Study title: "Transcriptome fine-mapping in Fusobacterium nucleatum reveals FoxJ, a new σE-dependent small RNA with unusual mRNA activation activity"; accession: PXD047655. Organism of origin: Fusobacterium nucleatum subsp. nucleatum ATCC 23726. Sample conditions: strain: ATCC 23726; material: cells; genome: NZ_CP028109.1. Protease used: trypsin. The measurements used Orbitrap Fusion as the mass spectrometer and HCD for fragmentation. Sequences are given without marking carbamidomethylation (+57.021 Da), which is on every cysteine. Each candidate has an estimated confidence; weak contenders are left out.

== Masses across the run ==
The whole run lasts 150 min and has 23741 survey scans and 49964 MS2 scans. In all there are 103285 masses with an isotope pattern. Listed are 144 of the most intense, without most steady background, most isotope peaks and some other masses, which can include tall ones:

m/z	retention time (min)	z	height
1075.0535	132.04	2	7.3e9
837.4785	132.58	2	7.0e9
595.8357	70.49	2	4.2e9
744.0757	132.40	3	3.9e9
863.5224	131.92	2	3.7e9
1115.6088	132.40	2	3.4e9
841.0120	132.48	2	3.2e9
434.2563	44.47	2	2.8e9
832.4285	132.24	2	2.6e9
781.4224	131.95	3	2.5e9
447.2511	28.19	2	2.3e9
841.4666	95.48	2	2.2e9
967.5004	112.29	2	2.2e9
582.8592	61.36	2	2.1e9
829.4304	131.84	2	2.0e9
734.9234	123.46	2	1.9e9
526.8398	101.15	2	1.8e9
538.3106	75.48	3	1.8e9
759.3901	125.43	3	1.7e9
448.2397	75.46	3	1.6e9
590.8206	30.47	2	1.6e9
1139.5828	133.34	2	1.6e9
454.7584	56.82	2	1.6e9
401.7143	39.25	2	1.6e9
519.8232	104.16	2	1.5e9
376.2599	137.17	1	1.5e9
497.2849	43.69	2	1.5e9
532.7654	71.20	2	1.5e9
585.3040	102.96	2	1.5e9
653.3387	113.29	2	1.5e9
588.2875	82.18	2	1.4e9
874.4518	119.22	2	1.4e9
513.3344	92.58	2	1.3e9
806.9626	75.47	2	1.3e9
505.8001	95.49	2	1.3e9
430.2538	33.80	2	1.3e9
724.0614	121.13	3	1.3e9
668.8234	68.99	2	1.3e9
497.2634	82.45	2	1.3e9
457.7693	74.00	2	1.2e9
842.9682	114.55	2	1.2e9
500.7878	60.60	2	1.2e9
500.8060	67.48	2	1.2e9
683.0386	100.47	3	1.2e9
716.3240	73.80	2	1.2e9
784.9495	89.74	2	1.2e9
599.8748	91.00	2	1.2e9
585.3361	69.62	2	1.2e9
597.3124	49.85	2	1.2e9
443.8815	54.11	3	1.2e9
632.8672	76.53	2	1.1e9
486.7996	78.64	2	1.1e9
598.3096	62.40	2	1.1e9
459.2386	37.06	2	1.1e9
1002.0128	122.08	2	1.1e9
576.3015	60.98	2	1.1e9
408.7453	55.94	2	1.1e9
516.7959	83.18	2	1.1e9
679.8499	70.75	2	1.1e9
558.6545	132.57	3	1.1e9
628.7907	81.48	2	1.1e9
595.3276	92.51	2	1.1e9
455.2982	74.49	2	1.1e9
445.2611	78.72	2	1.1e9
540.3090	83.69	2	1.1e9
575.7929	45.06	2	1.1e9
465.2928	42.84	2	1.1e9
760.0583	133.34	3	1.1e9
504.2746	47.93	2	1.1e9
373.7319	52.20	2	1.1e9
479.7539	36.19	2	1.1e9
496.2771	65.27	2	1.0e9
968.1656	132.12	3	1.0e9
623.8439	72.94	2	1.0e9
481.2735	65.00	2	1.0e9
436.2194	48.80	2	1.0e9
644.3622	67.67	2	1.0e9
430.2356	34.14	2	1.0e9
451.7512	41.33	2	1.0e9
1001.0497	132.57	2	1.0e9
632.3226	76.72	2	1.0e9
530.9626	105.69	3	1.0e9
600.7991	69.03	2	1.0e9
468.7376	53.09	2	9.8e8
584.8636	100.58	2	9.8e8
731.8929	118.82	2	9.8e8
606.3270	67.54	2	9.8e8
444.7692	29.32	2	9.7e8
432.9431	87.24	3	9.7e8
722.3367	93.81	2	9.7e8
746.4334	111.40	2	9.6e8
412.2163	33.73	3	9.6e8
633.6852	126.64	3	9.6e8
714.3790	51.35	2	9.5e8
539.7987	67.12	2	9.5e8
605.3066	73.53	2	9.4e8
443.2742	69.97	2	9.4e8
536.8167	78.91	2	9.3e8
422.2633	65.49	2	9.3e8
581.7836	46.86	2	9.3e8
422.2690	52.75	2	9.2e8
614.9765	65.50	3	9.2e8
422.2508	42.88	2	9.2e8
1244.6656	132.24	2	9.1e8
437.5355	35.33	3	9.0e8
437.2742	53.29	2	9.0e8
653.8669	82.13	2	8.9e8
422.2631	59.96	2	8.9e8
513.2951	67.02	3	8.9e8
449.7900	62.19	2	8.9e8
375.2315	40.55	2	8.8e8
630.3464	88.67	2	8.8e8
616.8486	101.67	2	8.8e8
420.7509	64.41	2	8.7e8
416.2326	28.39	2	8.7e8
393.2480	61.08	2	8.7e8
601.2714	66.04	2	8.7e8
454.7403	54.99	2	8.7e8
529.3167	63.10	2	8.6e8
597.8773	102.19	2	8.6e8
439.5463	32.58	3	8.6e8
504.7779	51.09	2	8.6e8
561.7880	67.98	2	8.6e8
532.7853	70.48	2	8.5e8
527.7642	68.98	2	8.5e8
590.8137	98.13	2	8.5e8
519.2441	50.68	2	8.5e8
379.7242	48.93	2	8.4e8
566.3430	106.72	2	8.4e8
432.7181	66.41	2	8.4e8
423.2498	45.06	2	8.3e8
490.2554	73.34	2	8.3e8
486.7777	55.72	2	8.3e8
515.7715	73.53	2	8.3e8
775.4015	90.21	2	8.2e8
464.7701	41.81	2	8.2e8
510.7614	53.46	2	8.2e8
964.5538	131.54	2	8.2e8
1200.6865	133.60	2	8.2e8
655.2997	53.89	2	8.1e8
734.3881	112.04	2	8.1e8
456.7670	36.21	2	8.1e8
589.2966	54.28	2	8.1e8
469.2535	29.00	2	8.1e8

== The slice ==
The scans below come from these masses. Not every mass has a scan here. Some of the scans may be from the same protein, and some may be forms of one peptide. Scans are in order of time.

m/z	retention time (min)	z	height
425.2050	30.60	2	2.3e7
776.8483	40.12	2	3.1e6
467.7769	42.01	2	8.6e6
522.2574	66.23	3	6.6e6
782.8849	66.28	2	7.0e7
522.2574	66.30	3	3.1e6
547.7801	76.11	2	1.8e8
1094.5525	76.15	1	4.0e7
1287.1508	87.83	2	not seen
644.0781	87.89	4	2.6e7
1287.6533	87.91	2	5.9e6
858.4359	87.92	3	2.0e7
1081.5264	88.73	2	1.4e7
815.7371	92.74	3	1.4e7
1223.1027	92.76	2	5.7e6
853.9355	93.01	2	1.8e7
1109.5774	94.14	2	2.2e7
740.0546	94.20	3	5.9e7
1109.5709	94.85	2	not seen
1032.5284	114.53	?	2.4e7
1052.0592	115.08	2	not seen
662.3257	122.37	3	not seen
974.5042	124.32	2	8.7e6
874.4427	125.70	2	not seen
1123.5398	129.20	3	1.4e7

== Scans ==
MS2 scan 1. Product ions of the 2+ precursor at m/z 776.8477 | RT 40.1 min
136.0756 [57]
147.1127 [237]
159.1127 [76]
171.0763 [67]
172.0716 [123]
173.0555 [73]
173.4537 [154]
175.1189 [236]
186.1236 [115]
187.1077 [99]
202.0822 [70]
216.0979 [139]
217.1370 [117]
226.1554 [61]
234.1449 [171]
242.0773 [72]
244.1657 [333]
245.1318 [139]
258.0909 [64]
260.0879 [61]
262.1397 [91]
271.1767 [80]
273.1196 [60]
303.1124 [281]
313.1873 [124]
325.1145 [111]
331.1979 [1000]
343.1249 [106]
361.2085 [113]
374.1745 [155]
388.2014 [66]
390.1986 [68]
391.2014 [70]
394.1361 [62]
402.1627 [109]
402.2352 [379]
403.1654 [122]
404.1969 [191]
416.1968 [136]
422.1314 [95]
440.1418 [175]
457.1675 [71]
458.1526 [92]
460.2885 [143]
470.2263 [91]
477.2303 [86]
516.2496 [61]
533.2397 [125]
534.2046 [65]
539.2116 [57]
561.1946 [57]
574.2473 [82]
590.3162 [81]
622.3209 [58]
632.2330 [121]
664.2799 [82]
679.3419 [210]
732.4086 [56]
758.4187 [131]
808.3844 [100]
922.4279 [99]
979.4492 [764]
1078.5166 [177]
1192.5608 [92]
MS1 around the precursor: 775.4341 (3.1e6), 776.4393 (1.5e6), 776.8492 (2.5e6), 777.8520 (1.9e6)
Peak identities: 136.0756 = imm(Y), 147.1127 = y1, 172.0716 = GN internal, 173.0555 = b2, 216.0979 = TN internal, 234.1449 = y2, 242.0773 = b3-18, 260.0879 = b3, 313.1873 = y3-18, 331.1979 = y3, 343.1249 = b4-18, 402.2352 = y4, 457.1675 = b5-18, 458.1526 = b5-17, 574.2473 = b6, 622.3209 = y6, 679.3419 = y7, 808.3844 = y8, 922.4279 = y9, 979.4492 = y10, 1078.5166 = y11, 1192.5608 = y12
Putative IDs: {"GDSTNVGNEGGYAPSK": 0.99}

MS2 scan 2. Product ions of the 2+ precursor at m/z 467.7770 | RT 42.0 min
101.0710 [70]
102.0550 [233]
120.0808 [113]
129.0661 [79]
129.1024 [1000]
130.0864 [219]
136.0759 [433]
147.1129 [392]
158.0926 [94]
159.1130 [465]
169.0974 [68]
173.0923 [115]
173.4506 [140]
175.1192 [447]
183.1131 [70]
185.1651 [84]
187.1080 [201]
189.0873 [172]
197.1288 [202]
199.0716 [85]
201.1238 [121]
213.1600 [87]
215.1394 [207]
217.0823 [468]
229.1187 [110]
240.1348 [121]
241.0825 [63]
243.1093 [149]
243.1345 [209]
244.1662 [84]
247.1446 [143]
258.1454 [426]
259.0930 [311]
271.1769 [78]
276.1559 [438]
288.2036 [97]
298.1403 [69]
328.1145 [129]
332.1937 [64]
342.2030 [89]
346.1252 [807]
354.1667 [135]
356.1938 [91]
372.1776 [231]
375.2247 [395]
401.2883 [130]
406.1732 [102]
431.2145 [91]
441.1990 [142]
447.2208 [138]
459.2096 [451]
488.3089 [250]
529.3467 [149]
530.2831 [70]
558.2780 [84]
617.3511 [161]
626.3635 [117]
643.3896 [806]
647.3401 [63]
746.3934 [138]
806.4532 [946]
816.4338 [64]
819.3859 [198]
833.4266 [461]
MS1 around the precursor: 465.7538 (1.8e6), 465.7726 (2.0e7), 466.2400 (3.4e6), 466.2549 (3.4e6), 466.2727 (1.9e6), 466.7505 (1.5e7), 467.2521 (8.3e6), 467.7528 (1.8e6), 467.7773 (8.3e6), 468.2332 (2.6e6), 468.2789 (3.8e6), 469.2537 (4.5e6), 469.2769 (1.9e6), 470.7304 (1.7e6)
Peak identities: 101.0710 = imm(Q), 136.0759 = imm(Y), 158.0926 = y1-17, 175.1192 = y1, 271.1769 = y2-17, 288.2036 = y2, 356.1938 = NQL internal, 401.2883 = y3, 406.1732 = YNQ internal, 529.3467 = y4, 626.3635 = y5-17, 643.3896 = y5, 806.4532 = y6
Putative IDs: {"KYNQLLR": 0.99}

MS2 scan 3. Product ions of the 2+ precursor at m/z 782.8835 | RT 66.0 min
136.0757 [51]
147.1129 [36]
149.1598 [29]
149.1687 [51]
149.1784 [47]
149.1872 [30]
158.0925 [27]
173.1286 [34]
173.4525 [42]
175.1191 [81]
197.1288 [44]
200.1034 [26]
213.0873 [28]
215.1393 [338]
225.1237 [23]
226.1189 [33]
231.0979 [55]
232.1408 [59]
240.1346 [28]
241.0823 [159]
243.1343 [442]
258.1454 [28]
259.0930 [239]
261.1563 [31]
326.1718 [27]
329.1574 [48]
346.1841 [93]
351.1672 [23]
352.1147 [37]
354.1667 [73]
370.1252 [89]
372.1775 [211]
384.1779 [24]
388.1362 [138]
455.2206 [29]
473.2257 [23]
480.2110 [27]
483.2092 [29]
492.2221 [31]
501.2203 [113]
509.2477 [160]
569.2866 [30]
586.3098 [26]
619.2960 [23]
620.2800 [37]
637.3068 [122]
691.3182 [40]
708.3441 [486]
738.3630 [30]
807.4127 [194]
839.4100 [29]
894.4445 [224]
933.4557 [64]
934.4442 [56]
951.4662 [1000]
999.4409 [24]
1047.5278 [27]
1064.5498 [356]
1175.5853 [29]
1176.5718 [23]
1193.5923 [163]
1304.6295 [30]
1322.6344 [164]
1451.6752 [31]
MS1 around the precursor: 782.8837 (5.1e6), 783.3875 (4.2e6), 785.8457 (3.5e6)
Peak identities: 136.0757 = imm(Y), 158.0925 = y1-17, 175.1191 = y1, 200.1034 = AQ internal, 215.1393 = a2, 225.1237 = b2-18, 231.0979 = EE-28 internal, 232.1408 = y2, 240.1346 = LGS-18 internal, 241.0823 = EE-18 internal, 243.1343 = b2, 258.1454 = LGS internal, 259.0930 = EE internal, 329.1574 = y3-17, 346.1841 = y3, 354.1667 = b3-18, 370.1252 = EEE-18 internal, 372.1775 = b3, 388.1362 = EEE internal, 473.2257 = a4, 483.2092 = b4-18, 492.2221 = y4-17, 501.2203 = b4, 509.2477 = y4, 620.2800 = y5-17, 637.3068 = y5, 691.3182 = y6-17, 708.3441 = y6, 807.4127 = y7, 839.4100 = b8-18, 894.4445 = y8, 933.4557 = y9-18, 934.4442 = y9-17, 951.4662 = y9, 1047.5278 = y10-17, 1064.5498 = y10, 1175.5853 = y11-18, 1176.5718 = y11-17, 1193.5923 = y11, 1304.6295 = y12-18, 1322.6344 = y12, 1451.6752 = y13
Putative IDs: {"IEEELGSVAQYNGR": 0.99}

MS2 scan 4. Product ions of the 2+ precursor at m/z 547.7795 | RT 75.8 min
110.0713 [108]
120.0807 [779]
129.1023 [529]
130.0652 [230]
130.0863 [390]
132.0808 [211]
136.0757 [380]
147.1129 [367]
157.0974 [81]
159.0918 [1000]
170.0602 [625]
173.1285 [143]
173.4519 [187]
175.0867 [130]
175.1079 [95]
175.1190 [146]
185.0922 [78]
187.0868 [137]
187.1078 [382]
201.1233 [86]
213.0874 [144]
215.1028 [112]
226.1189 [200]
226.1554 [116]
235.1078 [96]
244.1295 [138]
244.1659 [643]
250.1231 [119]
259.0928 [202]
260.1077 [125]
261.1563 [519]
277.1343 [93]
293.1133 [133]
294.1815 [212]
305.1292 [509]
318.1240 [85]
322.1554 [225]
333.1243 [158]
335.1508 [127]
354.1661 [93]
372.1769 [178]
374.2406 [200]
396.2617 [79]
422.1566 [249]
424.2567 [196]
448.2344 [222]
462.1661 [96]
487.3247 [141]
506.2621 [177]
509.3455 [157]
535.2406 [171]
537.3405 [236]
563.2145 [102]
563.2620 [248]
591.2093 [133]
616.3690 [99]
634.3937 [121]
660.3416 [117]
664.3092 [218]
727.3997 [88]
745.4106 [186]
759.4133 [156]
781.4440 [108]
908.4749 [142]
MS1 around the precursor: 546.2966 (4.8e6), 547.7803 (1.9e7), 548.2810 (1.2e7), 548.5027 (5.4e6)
Peak identities: 129.1023 = y1-18, 130.0863 = y1-17, 136.0757 = imm(Y), 147.1129 = y1, 159.0918 = imm(W), 244.1295 = y2-17, 244.1659 = y4(2+), 261.1563 = y2, 322.1554 = a2, 354.1661 = EEL-18 internal, 372.1769 = EEL internal, 374.2406 = y3, 422.1566 = YEE internal, 487.3247 = y4, 535.2406 = YEEL internal, 616.3690 = y5, 727.3997 = y6-18, 745.4106 = y6, 908.4749 = y7
Putative IDs: {"WYEELINK": 0.99}

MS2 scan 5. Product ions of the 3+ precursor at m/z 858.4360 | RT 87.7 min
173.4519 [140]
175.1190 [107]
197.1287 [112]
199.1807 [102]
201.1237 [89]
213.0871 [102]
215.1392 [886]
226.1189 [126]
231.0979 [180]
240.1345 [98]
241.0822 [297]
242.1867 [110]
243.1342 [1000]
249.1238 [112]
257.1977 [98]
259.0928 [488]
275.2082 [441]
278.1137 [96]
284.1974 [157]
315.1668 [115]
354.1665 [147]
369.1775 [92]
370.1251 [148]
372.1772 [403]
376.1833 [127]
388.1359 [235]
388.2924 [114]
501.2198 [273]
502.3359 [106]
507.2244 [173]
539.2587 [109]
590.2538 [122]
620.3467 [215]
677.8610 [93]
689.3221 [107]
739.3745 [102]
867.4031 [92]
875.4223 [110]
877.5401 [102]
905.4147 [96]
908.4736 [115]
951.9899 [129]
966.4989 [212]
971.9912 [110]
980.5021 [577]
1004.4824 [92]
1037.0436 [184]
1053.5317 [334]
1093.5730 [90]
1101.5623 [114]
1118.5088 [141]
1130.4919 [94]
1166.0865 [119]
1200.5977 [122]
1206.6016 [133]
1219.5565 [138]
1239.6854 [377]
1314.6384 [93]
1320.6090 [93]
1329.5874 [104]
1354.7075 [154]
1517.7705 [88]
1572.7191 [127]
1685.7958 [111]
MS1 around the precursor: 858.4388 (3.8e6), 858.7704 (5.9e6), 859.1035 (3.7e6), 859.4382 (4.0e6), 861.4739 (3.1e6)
Compared with scan 3, this peptide measures about 1008.53 Da heavier. Recurring here: that scan's b2, b3 and b4. Moved by the same mass: scan 3's y3 to 1354.7075 (y11 here), y4 to 1517.7705 (y12 here).
Peak identities: 215.1392 = a2, 231.0979 = EE-28 internal, 241.0822 = EE-18 internal, 242.1867 = IK internal, 243.1342 = b2, 257.1977 = y2-18, 259.0928 = EE internal, 275.2082 = y2, 278.1137 = YN internal, 315.1668 = GSVA internal, 354.1665 = b3-18, 370.1251 = EEE-18 internal, 372.1772 = b3, 388.1359 = EEE internal, 388.2924 = y3, 501.2198 = b4, 502.3359 = y4, 620.3467 = y10(2+), 677.8610 = y11(2+), 908.4736 = y15(2+), 951.9899 = y16(2+), 971.9912 = y17-17(2+), 980.5021 = y17(2+), 1037.0436 = y18(2+), 1101.5623 = y19(2+), 1166.0865 = y20(2+), 1239.6854 = y10, 1354.7075 = y11, 1517.7705 = y12
Putative IDs: {"IEEELGSVAQYN(+0.98)GRDVFYNIKK": 0.99}

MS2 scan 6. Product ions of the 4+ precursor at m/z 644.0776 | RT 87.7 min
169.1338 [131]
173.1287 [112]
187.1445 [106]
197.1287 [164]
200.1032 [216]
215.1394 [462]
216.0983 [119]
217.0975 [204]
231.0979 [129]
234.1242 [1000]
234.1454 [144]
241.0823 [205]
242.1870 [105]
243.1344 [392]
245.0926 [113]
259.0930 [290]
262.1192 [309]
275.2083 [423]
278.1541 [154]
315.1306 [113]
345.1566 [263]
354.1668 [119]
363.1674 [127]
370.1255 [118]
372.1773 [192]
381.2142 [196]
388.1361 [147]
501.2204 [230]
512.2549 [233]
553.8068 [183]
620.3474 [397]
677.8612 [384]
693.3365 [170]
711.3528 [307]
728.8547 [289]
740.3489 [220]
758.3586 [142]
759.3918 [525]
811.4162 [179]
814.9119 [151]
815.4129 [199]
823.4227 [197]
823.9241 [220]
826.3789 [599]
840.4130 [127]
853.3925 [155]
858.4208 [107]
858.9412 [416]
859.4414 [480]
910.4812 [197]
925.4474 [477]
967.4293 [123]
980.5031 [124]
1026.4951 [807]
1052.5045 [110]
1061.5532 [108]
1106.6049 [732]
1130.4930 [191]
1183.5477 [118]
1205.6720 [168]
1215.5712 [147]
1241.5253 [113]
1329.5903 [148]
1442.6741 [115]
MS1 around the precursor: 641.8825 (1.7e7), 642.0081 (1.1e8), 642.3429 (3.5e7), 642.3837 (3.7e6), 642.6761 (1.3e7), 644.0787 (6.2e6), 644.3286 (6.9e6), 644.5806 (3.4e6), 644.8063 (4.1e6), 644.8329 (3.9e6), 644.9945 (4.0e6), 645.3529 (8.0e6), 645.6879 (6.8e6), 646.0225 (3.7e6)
The same neutral mass as scan 5, at another charge and at about the same time. Shared peaks include scan 5's b2, b3, b4, y2, y10(2+), y11(2+) and y17(2+).
Peak identities: 215.1394 = a2, 243.1344 = b2, 275.2083 = y2, 354.1668 = b3-18, 363.1674 = AQY internal, 370.1255 = EEE-18 internal, 372.1773 = b3, 388.1361 = EEE internal, 501.2204 = b4, 620.3474 = y10(2+), 677.8612 = y11(2+), 740.3489 = b7-18, 758.3586 = b7, 759.3918 = y12(2+), 814.9119 = y13-17(2+), 815.4129 = y13-17(2+)+i, 823.4227 = y13(2+), 823.9241 = y13(2+)+i, 858.9412 = y14(2+), 859.4414 = y14(2+)+i, 980.5031 = y17(2+)
Putative IDs: {"IEEELGSVAQYN(+0.98)GRDVFYNIKK": 0.98}

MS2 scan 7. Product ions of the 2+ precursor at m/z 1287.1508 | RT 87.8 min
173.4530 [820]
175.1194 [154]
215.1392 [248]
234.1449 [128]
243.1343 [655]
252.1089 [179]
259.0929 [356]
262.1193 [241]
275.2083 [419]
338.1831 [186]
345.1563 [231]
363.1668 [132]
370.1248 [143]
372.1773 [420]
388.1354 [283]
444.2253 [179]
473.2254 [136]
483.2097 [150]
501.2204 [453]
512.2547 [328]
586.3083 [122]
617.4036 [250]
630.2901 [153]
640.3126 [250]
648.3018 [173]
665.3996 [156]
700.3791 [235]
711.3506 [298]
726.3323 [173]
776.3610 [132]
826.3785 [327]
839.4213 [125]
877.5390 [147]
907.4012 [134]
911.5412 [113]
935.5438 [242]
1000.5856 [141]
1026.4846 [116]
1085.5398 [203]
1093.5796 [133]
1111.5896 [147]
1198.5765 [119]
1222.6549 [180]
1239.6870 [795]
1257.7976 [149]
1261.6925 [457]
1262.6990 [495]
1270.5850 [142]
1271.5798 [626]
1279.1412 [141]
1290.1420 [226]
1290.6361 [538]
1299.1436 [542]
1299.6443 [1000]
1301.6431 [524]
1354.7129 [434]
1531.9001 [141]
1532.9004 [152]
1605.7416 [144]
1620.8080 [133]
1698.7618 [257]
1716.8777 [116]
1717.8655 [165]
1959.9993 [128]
The same neutral mass as scan 5, in a different charge state and at about the same time. Shared peaks include that scan's b2, b3, b4, y2, y10 and y11.
Peak identities: 215.1392 = a2, 243.1343 = b2, 275.2083 = y2, 363.1668 = AQY internal, 370.1248 = EEE-18 internal, 372.1773 = b3, 388.1354 = EEE internal, 473.2254 = a4, 483.2097 = b4-18, 501.2204 = b4, 665.3996 = y5, 839.4213 = b8-18, 911.5412 = y7, 1222.6549 = y10-17, 1239.6870 = y10, 1354.7129 = y11, 1716.8777 = y14, 1959.9993 = y17
Putative IDs: {"IEEELGSVAQYN(+0.98)GRDVFYNIKK": 0.90}

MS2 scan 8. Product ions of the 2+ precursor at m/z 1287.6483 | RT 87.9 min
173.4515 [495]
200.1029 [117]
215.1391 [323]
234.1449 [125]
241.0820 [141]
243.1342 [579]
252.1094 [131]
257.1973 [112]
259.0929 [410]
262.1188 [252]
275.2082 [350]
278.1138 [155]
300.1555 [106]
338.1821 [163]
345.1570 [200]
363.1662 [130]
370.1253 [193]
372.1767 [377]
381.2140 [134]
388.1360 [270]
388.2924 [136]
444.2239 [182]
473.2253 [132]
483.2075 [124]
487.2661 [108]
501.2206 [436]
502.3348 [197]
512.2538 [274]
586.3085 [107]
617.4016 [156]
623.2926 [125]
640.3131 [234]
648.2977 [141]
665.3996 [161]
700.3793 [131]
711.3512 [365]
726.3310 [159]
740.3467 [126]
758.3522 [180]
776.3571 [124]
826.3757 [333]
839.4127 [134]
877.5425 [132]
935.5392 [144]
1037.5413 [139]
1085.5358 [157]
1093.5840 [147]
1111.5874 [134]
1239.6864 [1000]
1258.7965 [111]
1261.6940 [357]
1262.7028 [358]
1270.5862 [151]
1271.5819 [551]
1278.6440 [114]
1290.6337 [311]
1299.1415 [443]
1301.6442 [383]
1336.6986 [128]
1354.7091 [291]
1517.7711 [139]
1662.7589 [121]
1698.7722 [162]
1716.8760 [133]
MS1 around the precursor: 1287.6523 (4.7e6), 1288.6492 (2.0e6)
Peak identities: 215.1391 = a2, 243.1342 = b2, 257.1973 = y2-18, 275.2082 = y2, 300.1555 = ELG internal, 363.1662 = AQY internal, 370.1253 = EEE-18 internal, 372.1767 = b3, 388.1360 = EEE internal, 388.2924 = y3, 473.2253 = a4, 483.2075 = b4-18, 501.2206 = b4, 502.3348 = y4, 665.3996 = y5, 740.3467 = b7-18, 758.3522 = b7, 839.4127 = b8-18, 1239.6864 = y10, 1278.6440 = precursor-17(2+), 1336.6986 = y11-18, 1354.7091 = y11, 1517.7711 = y12, 1662.7589 = b15, 1716.8760 = y14
Putative IDs: {"IEEELGSVAQYN(+0.98)GRDVFYNIKK isolated at M+1": 0.90}

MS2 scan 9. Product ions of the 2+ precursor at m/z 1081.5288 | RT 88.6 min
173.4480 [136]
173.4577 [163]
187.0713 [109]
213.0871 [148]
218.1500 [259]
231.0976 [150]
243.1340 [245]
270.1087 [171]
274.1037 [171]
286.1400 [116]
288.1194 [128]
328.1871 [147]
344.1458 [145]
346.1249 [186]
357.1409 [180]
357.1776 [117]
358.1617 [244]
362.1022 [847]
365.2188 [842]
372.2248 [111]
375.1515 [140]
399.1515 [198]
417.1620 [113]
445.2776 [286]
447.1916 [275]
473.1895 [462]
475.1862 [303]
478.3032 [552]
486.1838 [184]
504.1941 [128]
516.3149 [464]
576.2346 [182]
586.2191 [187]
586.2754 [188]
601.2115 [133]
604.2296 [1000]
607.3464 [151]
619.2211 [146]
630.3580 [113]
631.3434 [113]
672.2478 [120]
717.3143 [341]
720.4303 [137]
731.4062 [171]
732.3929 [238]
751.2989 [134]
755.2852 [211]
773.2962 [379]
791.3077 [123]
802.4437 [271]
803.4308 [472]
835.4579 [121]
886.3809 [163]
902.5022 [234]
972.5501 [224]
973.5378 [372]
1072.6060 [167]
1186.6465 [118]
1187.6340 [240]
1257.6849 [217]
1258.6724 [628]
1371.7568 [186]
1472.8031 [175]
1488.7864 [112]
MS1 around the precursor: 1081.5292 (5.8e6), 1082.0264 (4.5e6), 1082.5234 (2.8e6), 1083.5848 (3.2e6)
Peak identities: 270.1087 = GET-18 internal, 274.1037 = b3, 286.1400 = ADV internal, 288.1194 = GET internal, 346.1249 = TED internal, 357.1409 = b4-18, 357.1776 = ADVA internal, 375.1515 = b4, 417.1620 = GETE internal, 445.2776 = y4, 486.1838 = b5-18, 504.1941 = b5, 516.3149 = y5, 601.2115 = b6-18, 619.2211 = b6, 631.3434 = y6, 672.2478 = b7-18, 732.3929 = y7, 773.2962 = b8-18, 791.3077 = b8, 803.4308 = y8, 886.3809 = b9-18, 902.5022 = y9, 973.5378 = y10, 1072.6060 = y11, 1187.6340 = y12, 1258.6724 = y13, 1371.7568 = y14, 1472.8031 = y15
Putative IDs: {"SGETEDATIADVAVATN(+0.98)AGQIK": 0.98}

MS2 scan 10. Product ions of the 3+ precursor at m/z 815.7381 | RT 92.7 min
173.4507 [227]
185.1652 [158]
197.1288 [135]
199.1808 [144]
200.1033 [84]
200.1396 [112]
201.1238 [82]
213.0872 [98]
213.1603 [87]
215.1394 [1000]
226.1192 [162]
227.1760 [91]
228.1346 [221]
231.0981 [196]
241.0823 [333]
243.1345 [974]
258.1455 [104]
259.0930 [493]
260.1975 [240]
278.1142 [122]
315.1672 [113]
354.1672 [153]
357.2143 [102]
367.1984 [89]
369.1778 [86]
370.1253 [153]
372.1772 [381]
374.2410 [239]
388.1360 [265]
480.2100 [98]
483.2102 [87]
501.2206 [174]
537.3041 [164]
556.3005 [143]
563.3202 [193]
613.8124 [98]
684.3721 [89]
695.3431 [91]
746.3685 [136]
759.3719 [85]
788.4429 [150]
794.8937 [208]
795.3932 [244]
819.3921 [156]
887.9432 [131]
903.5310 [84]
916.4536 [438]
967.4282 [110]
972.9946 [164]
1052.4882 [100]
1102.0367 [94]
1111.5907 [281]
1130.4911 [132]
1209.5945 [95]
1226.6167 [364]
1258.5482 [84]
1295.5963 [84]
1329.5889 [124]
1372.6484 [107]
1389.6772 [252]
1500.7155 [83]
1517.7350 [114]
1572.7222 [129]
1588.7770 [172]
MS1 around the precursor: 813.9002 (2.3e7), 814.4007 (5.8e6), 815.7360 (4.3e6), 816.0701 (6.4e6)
Compared with scan 6, this peptide measures about 128.09 Da lighter. The peaks in common include that scan's b2, b3 and b4. Moved by the same mass, divided by the ion's charge: scan 6's y10(2+) to 556.3005 (y9(2+) here), y11(2+) to 613.8124 (y10(2+) here), y12(2+) to 695.3431 (y11(2+) here), y13(2+) to 759.3719 (y12(2+) here), y14(2+) to 794.8937 (y13(2+) here).
Peak identities: 200.1033 = AQ internal, 200.1396 = NI-28 internal, 215.1394 = a2, 228.1346 = NI internal, 231.0981 = EE-28 internal, 241.0823 = EE-18 internal, 243.1345 = b2, 258.1455 = LGS internal, 259.0930 = EE internal, 260.1975 = y2, 278.1142 = YN internal, 315.1672 = GSVA internal, 354.1672 = b3-18, 357.2143 = y3-17, 370.1253 = EEE-18 internal, 372.1772 = b3, 374.2410 = y3, 388.1360 = EEE internal, 483.2102 = b4-18, 501.2206 = b4, 537.3041 = y4, 556.3005 = y9(2+), 613.8124 = y10(2+), 684.3721 = y5, 695.3431 = y11(2+), 759.3719 = y12(2+), 794.8937 = y13(2+), 795.3932 = y13(2+)+i, 887.9432 = y15(2+), 916.4536 = y16(2+), 972.9946 = y17(2+), 1102.0367 = y19(2+), 1111.5907 = y9, 1209.5945 = y10-17, 1226.6167 = y10, 1372.6484 = y11-17, 1389.6772 = y11, 1500.7155 = y12-17, 1517.7350 = y12, 1588.7770 = y13
Putative IDs: {"IEEELGSVAQYN(+0.98)GRDVFYNIK": 0.99}

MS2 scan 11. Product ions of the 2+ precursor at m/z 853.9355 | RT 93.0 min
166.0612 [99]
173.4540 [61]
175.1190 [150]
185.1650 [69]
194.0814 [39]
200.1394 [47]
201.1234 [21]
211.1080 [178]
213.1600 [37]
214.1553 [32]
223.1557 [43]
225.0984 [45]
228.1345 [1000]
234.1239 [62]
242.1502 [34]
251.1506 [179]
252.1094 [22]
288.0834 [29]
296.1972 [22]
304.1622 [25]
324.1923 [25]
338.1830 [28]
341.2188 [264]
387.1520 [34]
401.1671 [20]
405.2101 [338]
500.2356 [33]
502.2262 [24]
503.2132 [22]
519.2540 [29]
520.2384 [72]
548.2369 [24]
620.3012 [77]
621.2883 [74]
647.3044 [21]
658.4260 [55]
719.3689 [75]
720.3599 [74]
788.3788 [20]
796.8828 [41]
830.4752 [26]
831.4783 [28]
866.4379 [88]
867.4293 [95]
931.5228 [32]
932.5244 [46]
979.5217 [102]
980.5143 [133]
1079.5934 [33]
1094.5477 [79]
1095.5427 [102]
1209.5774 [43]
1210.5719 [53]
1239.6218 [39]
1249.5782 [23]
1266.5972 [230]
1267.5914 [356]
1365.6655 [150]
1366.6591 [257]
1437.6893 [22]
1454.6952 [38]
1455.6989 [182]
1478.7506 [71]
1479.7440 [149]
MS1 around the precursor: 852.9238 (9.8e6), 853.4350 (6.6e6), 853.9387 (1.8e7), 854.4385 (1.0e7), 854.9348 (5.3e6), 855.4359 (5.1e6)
Peak identities: 175.1190 = y1, 185.1650 = IV-28 internal, 200.1394 = a2, 201.1234 = VT internal, 211.1080 = b2-17, 213.1600 = IV internal, 214.1553 = QI-28 internal, 228.1345 = b2, 242.1502 = QI internal, 288.0834 = GDD internal, 304.1622 = y2, 324.1923 = b3-17, 341.2188 = b3, 387.1520 = VGDD internal, 401.1671 = GDDL internal, 405.2101 = y3, 502.2262 = y4-18, 503.2132 = y4-17, 520.2384 = y4, 621.2883 = y5, 720.3599 = y6, 867.4293 = y7, 980.5143 = y8, 1095.5427 = y9, 1210.5719 = y10, 1249.5782 = y11-18, 1267.5914 = y11, 1366.6591 = y12, 1479.7440 = y13
Putative IDs: {"VQIVGDDLFVTN(+0.98)TER": 0.98}

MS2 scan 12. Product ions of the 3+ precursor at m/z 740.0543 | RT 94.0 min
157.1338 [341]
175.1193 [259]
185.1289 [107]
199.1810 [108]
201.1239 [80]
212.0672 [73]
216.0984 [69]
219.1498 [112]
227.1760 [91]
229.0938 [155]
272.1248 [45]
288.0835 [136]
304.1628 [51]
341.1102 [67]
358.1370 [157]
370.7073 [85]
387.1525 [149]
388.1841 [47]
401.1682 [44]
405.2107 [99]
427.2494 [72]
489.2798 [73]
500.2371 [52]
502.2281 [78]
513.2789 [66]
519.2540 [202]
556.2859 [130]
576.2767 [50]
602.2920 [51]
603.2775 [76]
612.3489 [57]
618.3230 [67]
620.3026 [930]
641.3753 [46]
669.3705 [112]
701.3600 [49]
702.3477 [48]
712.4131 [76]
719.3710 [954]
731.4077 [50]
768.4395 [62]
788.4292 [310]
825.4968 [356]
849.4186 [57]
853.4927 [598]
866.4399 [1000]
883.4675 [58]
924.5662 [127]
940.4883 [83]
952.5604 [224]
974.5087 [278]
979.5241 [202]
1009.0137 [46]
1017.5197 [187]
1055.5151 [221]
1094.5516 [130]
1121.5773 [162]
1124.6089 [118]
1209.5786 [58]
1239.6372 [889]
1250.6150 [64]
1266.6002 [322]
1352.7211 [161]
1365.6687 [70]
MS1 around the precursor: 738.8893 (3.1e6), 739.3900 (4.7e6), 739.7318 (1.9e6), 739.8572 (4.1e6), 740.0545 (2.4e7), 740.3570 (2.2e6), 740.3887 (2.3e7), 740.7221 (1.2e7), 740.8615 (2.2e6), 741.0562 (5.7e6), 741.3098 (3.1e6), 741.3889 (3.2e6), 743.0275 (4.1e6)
Relative to scan 11, this peptide measures about 511.28 Da heavier. The peaks in common include that scan's y1, y2 and y3.
Peak identities: 157.1338 = a2, 175.1193 = y1, 185.1289 = b2, 201.1239 = VT internal, 216.0984 = TN internal, 272.1248 = VGD internal, 288.0835 = GDD internal, 304.1628 = y2, 370.7073 = b7(2+), 387.1525 = VGDD internal, 388.1841 = y3-17, 401.1682 = GDDL internal, 405.2107 = y3, 427.2494 = b8(2+), 502.2281 = y4-17, 513.2789 = b5, 519.2540 = y4, 602.2920 = y5-18, 603.2775 = y5-17, 612.3489 = b6, 620.3026 = y5, 701.3600 = y6-18, 702.3477 = y6-17, 719.3710 = y6, 825.4968 = a8, 849.4186 = y7-17, 853.4927 = b8, 866.4399 = y7, 924.5662 = a9, 952.5604 = b9, 979.5241 = y8, 1009.0137 = y18-17(2+), 1017.5197 = y18(2+), 1094.5516 = y9, 1124.6089 = b11, 1209.5786 = y10, 1239.6372 = b12, 1266.6002 = y11, 1352.7211 = b13, 1365.6687 = y12
Putative IDs: {"AIGDRVQIVGDDLFVTNTER": 0.99}

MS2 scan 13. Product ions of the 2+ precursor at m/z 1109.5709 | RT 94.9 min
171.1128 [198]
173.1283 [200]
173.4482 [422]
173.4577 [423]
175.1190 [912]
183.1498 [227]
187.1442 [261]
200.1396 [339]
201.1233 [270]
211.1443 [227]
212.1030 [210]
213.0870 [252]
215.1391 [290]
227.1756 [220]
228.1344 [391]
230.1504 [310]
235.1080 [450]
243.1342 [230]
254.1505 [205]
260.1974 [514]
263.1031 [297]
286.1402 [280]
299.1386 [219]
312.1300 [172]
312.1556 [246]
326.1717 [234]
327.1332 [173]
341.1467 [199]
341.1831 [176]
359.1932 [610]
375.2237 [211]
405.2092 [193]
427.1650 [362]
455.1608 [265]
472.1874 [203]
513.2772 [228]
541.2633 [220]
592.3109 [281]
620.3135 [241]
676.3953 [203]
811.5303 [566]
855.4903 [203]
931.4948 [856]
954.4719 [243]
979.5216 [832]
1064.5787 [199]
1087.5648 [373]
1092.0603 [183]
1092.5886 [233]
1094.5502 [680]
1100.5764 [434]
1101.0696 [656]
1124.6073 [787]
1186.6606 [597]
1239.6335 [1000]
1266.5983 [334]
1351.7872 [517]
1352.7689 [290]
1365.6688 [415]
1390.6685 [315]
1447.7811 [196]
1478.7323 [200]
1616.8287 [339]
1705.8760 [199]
The same neutral mass as scan 12, in a different charge state. Shared peaks include scan 12's b11, b12, y1, y3, y8, y9, y11 and y12.
Peak identities: 175.1190 = y1, 286.1402 = IGD internal, 405.2092 = y3, 513.2772 = b5, 931.4948 = y16(2+), 979.5216 = y8, 1094.5502 = y9, 1100.5764 = precursor-18(2+), 1101.0696 = precursor-17(2+), 1124.6073 = b11, 1239.6335 = b12, 1266.5983 = y11, 1365.6688 = y12, 1705.8760 = y15
Putative IDs: {"AIGDRVQIVGDDLFVTNTER": 0.90}

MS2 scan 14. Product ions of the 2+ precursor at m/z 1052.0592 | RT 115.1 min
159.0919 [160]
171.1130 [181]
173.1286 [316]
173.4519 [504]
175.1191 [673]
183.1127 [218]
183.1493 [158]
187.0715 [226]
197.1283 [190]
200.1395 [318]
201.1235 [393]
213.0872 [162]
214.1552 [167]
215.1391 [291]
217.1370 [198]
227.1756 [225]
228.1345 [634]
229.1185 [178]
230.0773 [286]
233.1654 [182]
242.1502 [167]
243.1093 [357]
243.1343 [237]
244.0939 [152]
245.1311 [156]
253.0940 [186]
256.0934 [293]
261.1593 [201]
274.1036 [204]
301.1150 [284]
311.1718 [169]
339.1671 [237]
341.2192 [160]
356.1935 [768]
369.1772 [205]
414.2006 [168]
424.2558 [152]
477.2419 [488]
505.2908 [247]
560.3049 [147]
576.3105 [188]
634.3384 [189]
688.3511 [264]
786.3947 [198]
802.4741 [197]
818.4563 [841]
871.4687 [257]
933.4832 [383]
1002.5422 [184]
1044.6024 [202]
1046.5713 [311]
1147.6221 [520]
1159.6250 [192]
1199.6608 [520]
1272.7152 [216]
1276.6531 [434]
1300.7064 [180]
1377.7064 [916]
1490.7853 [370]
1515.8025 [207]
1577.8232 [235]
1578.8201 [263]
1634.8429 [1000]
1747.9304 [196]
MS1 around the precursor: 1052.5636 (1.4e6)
Peak identities: 171.1130 = IG internal, 173.1286 = SL-28 internal, 175.1191 = y1, 183.1127 = SL-18 internal, 187.0715 = DA internal, 197.1283 = LT-18 internal, 200.1395 = a2, 201.1235 = SL internal, 214.1552 = QI-28 internal, 215.1391 = LT internal, 228.1345 = b2, 229.1185 = LD internal, 242.1502 = QI internal, 243.1093 = NQ internal, 243.1343 = IE internal, 339.1671 = b3-17, 356.1935 = b3, 505.2908 = y4, 634.3384 = y5, 818.4563 = y7, 933.4832 = y8, 1046.5713 = y9, 1147.6221 = y10, 1276.6531 = y11, 1377.7064 = y12, 1490.7853 = y13, 1577.8232 = y14, 1578.8201 = y14+i, 1634.8429 = y15, 1747.9304 = y16
Putative IDs: {"LNQIGSLTETLDAIEMAKR": 0.99}

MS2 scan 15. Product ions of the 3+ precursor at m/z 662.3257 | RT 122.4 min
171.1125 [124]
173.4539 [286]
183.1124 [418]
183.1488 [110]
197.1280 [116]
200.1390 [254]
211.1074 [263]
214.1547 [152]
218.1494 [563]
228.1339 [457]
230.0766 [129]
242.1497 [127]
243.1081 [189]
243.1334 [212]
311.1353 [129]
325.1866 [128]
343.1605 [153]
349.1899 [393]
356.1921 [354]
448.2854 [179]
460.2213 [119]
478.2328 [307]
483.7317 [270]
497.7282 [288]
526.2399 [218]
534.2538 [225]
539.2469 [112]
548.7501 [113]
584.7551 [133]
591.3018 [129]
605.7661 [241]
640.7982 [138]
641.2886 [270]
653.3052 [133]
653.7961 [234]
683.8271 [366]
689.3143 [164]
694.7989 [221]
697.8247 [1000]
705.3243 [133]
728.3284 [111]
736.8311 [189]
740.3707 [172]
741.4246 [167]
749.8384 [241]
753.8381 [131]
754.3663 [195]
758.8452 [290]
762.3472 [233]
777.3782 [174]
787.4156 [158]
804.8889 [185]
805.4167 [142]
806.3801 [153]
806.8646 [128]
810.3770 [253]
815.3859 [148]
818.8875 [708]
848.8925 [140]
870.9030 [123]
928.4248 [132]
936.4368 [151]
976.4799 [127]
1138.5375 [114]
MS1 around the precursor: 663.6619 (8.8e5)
Peak identities: 200.1390 = a2, 211.1074 = b2-17, 218.1494 = y2, 228.1339 = b2, 349.1899 = y3, 356.1921 = b3, 460.2213 = y4-18, 478.2328 = y4, 749.8384 = y14-18(2+), 758.8452 = y14(2+), 777.3782 = y7, 806.3801 = y15-18(2+), 815.3859 = y15(2+), 870.9030 = y16-17(2+), 936.4368 = y17(2+)
Putative IDs: {"LNQIGSLTETLDAIEMAK, carrying a calcium ion in place of two protons (+37.947 Da) at an undetermined site": 0.40}

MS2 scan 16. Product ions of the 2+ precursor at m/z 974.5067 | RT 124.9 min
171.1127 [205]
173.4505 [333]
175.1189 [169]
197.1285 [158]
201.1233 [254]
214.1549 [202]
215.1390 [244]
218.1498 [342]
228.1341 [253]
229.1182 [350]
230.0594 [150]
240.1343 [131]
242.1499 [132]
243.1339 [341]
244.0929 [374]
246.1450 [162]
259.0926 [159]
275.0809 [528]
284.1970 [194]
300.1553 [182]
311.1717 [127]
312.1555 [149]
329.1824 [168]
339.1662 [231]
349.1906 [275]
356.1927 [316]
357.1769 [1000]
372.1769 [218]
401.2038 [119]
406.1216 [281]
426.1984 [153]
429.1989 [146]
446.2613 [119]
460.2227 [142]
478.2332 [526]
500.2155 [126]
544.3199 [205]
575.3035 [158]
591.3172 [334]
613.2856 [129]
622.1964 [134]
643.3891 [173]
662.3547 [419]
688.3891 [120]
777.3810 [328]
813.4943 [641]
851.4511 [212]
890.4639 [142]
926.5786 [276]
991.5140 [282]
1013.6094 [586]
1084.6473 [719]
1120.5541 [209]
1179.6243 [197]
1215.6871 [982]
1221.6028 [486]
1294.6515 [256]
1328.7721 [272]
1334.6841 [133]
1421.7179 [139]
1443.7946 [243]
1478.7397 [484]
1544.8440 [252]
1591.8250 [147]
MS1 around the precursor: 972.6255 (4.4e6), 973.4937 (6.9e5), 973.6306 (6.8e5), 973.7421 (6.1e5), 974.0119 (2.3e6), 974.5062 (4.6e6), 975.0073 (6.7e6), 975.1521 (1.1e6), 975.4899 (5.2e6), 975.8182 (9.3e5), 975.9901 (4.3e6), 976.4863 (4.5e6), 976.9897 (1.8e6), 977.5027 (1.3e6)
Peak identities: 201.1233 = a2, 218.1498 = y2, 229.1182 = b2, 300.1553 = LDA internal, 329.1824 = a3, 339.1662 = b3-18, 349.1906 = y3, 357.1769 = b3, 401.2038 = TLDA internal, 429.1989 = DAIE internal, 460.2227 = y4-18, 478.2332 = y4, 591.3172 = y5, 662.3547 = y6, 777.3810 = y7, 890.4639 = y8, 991.5140 = y9, 1120.5541 = y10, 1221.6028 = y11, 1334.6841 = y12, 1421.7179 = y13, 1478.7397 = y14, 1591.8250 = y15
Putative IDs: {"LN(+0.98)QIGSLTETLDAIEMAK": 0.60, "LNQIGSLTETLDAIEMAK isolated at M+1": 0.35}
A deamidated peptide is hard to tell from a heavier isotope of the unmodified one.

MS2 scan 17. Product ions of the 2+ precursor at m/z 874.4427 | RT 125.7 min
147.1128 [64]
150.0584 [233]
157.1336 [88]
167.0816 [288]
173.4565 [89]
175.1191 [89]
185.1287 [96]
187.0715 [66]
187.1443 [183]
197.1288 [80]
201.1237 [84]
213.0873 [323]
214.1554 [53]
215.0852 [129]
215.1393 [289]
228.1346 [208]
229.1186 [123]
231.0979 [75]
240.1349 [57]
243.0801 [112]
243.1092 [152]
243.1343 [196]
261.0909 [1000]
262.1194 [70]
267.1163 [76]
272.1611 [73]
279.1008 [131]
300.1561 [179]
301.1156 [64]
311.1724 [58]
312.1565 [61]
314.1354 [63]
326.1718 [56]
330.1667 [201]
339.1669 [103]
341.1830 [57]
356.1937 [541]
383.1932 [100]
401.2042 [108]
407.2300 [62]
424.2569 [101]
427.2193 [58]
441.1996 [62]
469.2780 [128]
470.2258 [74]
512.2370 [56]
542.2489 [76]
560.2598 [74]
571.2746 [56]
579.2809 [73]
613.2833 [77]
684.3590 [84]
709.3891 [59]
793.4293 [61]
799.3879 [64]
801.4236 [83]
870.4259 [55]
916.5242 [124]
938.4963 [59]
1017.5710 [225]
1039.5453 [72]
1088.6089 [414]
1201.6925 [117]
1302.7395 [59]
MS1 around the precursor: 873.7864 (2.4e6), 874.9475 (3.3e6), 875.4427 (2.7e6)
Against scan 14, the neutral mass is about 355.23 Da lighter. Recurring here: that scan's b2 and b3. Moved by the same mass: scan 14's y4 to 150.0584 (y1 here), y5 to 279.1008 (y2 here).
Peak identities: 150.0584 = y1, 228.1346 = b2, 261.0909 = y2-18, 279.1008 = y2, 300.1561 = LDA internal, 312.1565 = TLD-18 internal, 330.1667 = TLD internal, 339.1669 = b3-17, 356.1937 = b3, 401.2042 = TLDA internal, 469.2780 = b4, 709.3891 = b7-17, 938.4963 = b9-18, 1039.5453 = b10-18
Putative IDs: {"LNQIGSLTETLDAIEM": 0.90}

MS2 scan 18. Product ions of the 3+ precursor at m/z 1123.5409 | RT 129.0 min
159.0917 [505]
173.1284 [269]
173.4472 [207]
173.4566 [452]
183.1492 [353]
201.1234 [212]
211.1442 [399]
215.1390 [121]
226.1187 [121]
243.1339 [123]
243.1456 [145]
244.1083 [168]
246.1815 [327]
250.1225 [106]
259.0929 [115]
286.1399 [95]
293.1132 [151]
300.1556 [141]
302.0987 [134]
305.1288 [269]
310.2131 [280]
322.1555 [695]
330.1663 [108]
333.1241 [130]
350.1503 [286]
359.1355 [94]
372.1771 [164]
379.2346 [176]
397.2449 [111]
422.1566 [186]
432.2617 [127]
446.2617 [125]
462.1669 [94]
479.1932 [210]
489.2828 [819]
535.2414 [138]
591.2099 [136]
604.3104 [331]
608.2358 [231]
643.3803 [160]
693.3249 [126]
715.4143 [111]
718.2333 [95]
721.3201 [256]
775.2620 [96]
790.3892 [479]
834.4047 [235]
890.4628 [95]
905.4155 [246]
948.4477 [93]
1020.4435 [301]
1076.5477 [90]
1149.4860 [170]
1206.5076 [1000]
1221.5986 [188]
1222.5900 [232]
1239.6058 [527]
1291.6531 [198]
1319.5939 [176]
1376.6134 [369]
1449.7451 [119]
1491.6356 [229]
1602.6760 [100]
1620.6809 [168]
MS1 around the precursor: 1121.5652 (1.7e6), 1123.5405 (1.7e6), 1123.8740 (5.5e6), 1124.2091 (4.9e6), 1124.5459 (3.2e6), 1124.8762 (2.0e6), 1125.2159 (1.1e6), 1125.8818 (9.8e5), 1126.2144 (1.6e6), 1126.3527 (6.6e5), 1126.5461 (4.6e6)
Peak identities: 159.0917 = imm(W), 173.1284 = SI-28 internal, 183.1492 = PI-28 internal, 201.1234 = SI internal, 211.1442 = PI internal, 215.1390 = EL-28 internal, 243.1339 = EL internal, 243.1456 = NK internal, 244.1083 = GW internal, 246.1815 = y2, 259.0929 = EE internal, 286.1399 = DGL internal, 293.1132 = YE internal, 300.1556 = LGE internal, 302.0987 = EDG internal, 310.2131 = PIV internal, 322.1555 = a2, 330.1663 = SIE internal, 350.1503 = b2, 359.1355 = WDG internal, 372.1771 = EEL internal, 397.2449 = PIVS internal, 422.1566 = YEE internal, 432.2617 = y3, 479.1932 = b3, 489.2828 = y4, 535.2414 = YEEL internal, 604.3104 = y5, 608.2358 = b4, 693.3249 = a5, 721.3201 = b5, 790.3892 = y6, 834.4047 = b6, 905.4155 = y7, 948.4477 = b7, 1020.4435 = y8, 1076.5477 = b8, 1149.4860 = y9, 1206.5076 = y10, 1221.5986 = b9-18, 1222.5900 = b9-17, 1239.6058 = b9, 1319.5939 = y11, 1376.6134 = y12, 1449.7451 = b11, 1491.6356 = y13, 1602.6760 = y14-18, 1620.6809 = y14
Putative IDs: {"WYEELINKYPIVSIEDGLGEDDWDGWVK": 0.99}

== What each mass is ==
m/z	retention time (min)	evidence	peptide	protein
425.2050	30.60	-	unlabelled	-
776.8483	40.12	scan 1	GDSTNVGNEGGYAPSK	eno
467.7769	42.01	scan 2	KYNQLLR	eno
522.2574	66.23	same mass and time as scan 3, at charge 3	IEEELGSVAQYNGR	eno
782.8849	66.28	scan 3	IEEELGSVAQYNGR	eno
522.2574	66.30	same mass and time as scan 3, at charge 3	IEEELGSVAQYNGR	eno
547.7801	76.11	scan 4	WYEELINK	eno
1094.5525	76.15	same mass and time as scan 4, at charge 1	WYEELINK	eno
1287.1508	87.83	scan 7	IEEELGSVAQYN(+0.98)GRDVFYNIKK	eno
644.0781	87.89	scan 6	IEEELGSVAQYN(+0.98)GRDVFYNIKK	eno
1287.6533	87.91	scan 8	IEEELGSVAQYN(+0.98)GRDVFYNIKK isolated at M+1	eno
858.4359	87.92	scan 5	IEEELGSVAQYN(+0.98)GRDVFYNIKK	eno
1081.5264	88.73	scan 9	SGETEDATIADVAVATN(+0.98)AGQIK	eno
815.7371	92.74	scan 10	IEEELGSVAQYN(+0.98)GRDVFYNIK	eno
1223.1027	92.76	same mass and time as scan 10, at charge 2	IEEELGSVAQYN(+0.98)GRDVFYNIK	eno
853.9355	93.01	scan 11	VQIVGDDLFVTN(+0.98)TER	eno
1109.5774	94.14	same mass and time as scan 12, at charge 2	AIGDRVQIVGDDLFVTNTER	eno
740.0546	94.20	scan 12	AIGDRVQIVGDDLFVTNTER	eno
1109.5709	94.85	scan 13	AIGDRVQIVGDDLFVTNTER	eno
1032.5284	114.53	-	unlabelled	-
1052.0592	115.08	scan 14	LNQIGSLTETLDAIEMAKR	eno
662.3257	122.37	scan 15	LNQIGSLTETLDAIEMAK + a calcium ion in place of two protons (+37.947 Da) (site open) (only a guess)	eno, if the peptide is right
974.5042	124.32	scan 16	LN(+0.98)QIGSLTETLDAIEMAK (uncertain)	eno
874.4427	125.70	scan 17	LNQIGSLTETLDAIEM	eno
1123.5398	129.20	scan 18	WYEELINKYPIVSIEDGLGEDDWDGWVK	eno

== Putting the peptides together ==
- Scans 1, 2, 3, 4, 5, 6, 7, 8, 9, 10, 11, 12, 13, 14, 16, 17 and 18: 13 peptides of Enolase (eno, Q8RI55). These scans cover residues 197-212, 277-304, 308-327, 344-362, 373-394 and 406-434 of its 434 residues. Scan 15 may belong here too.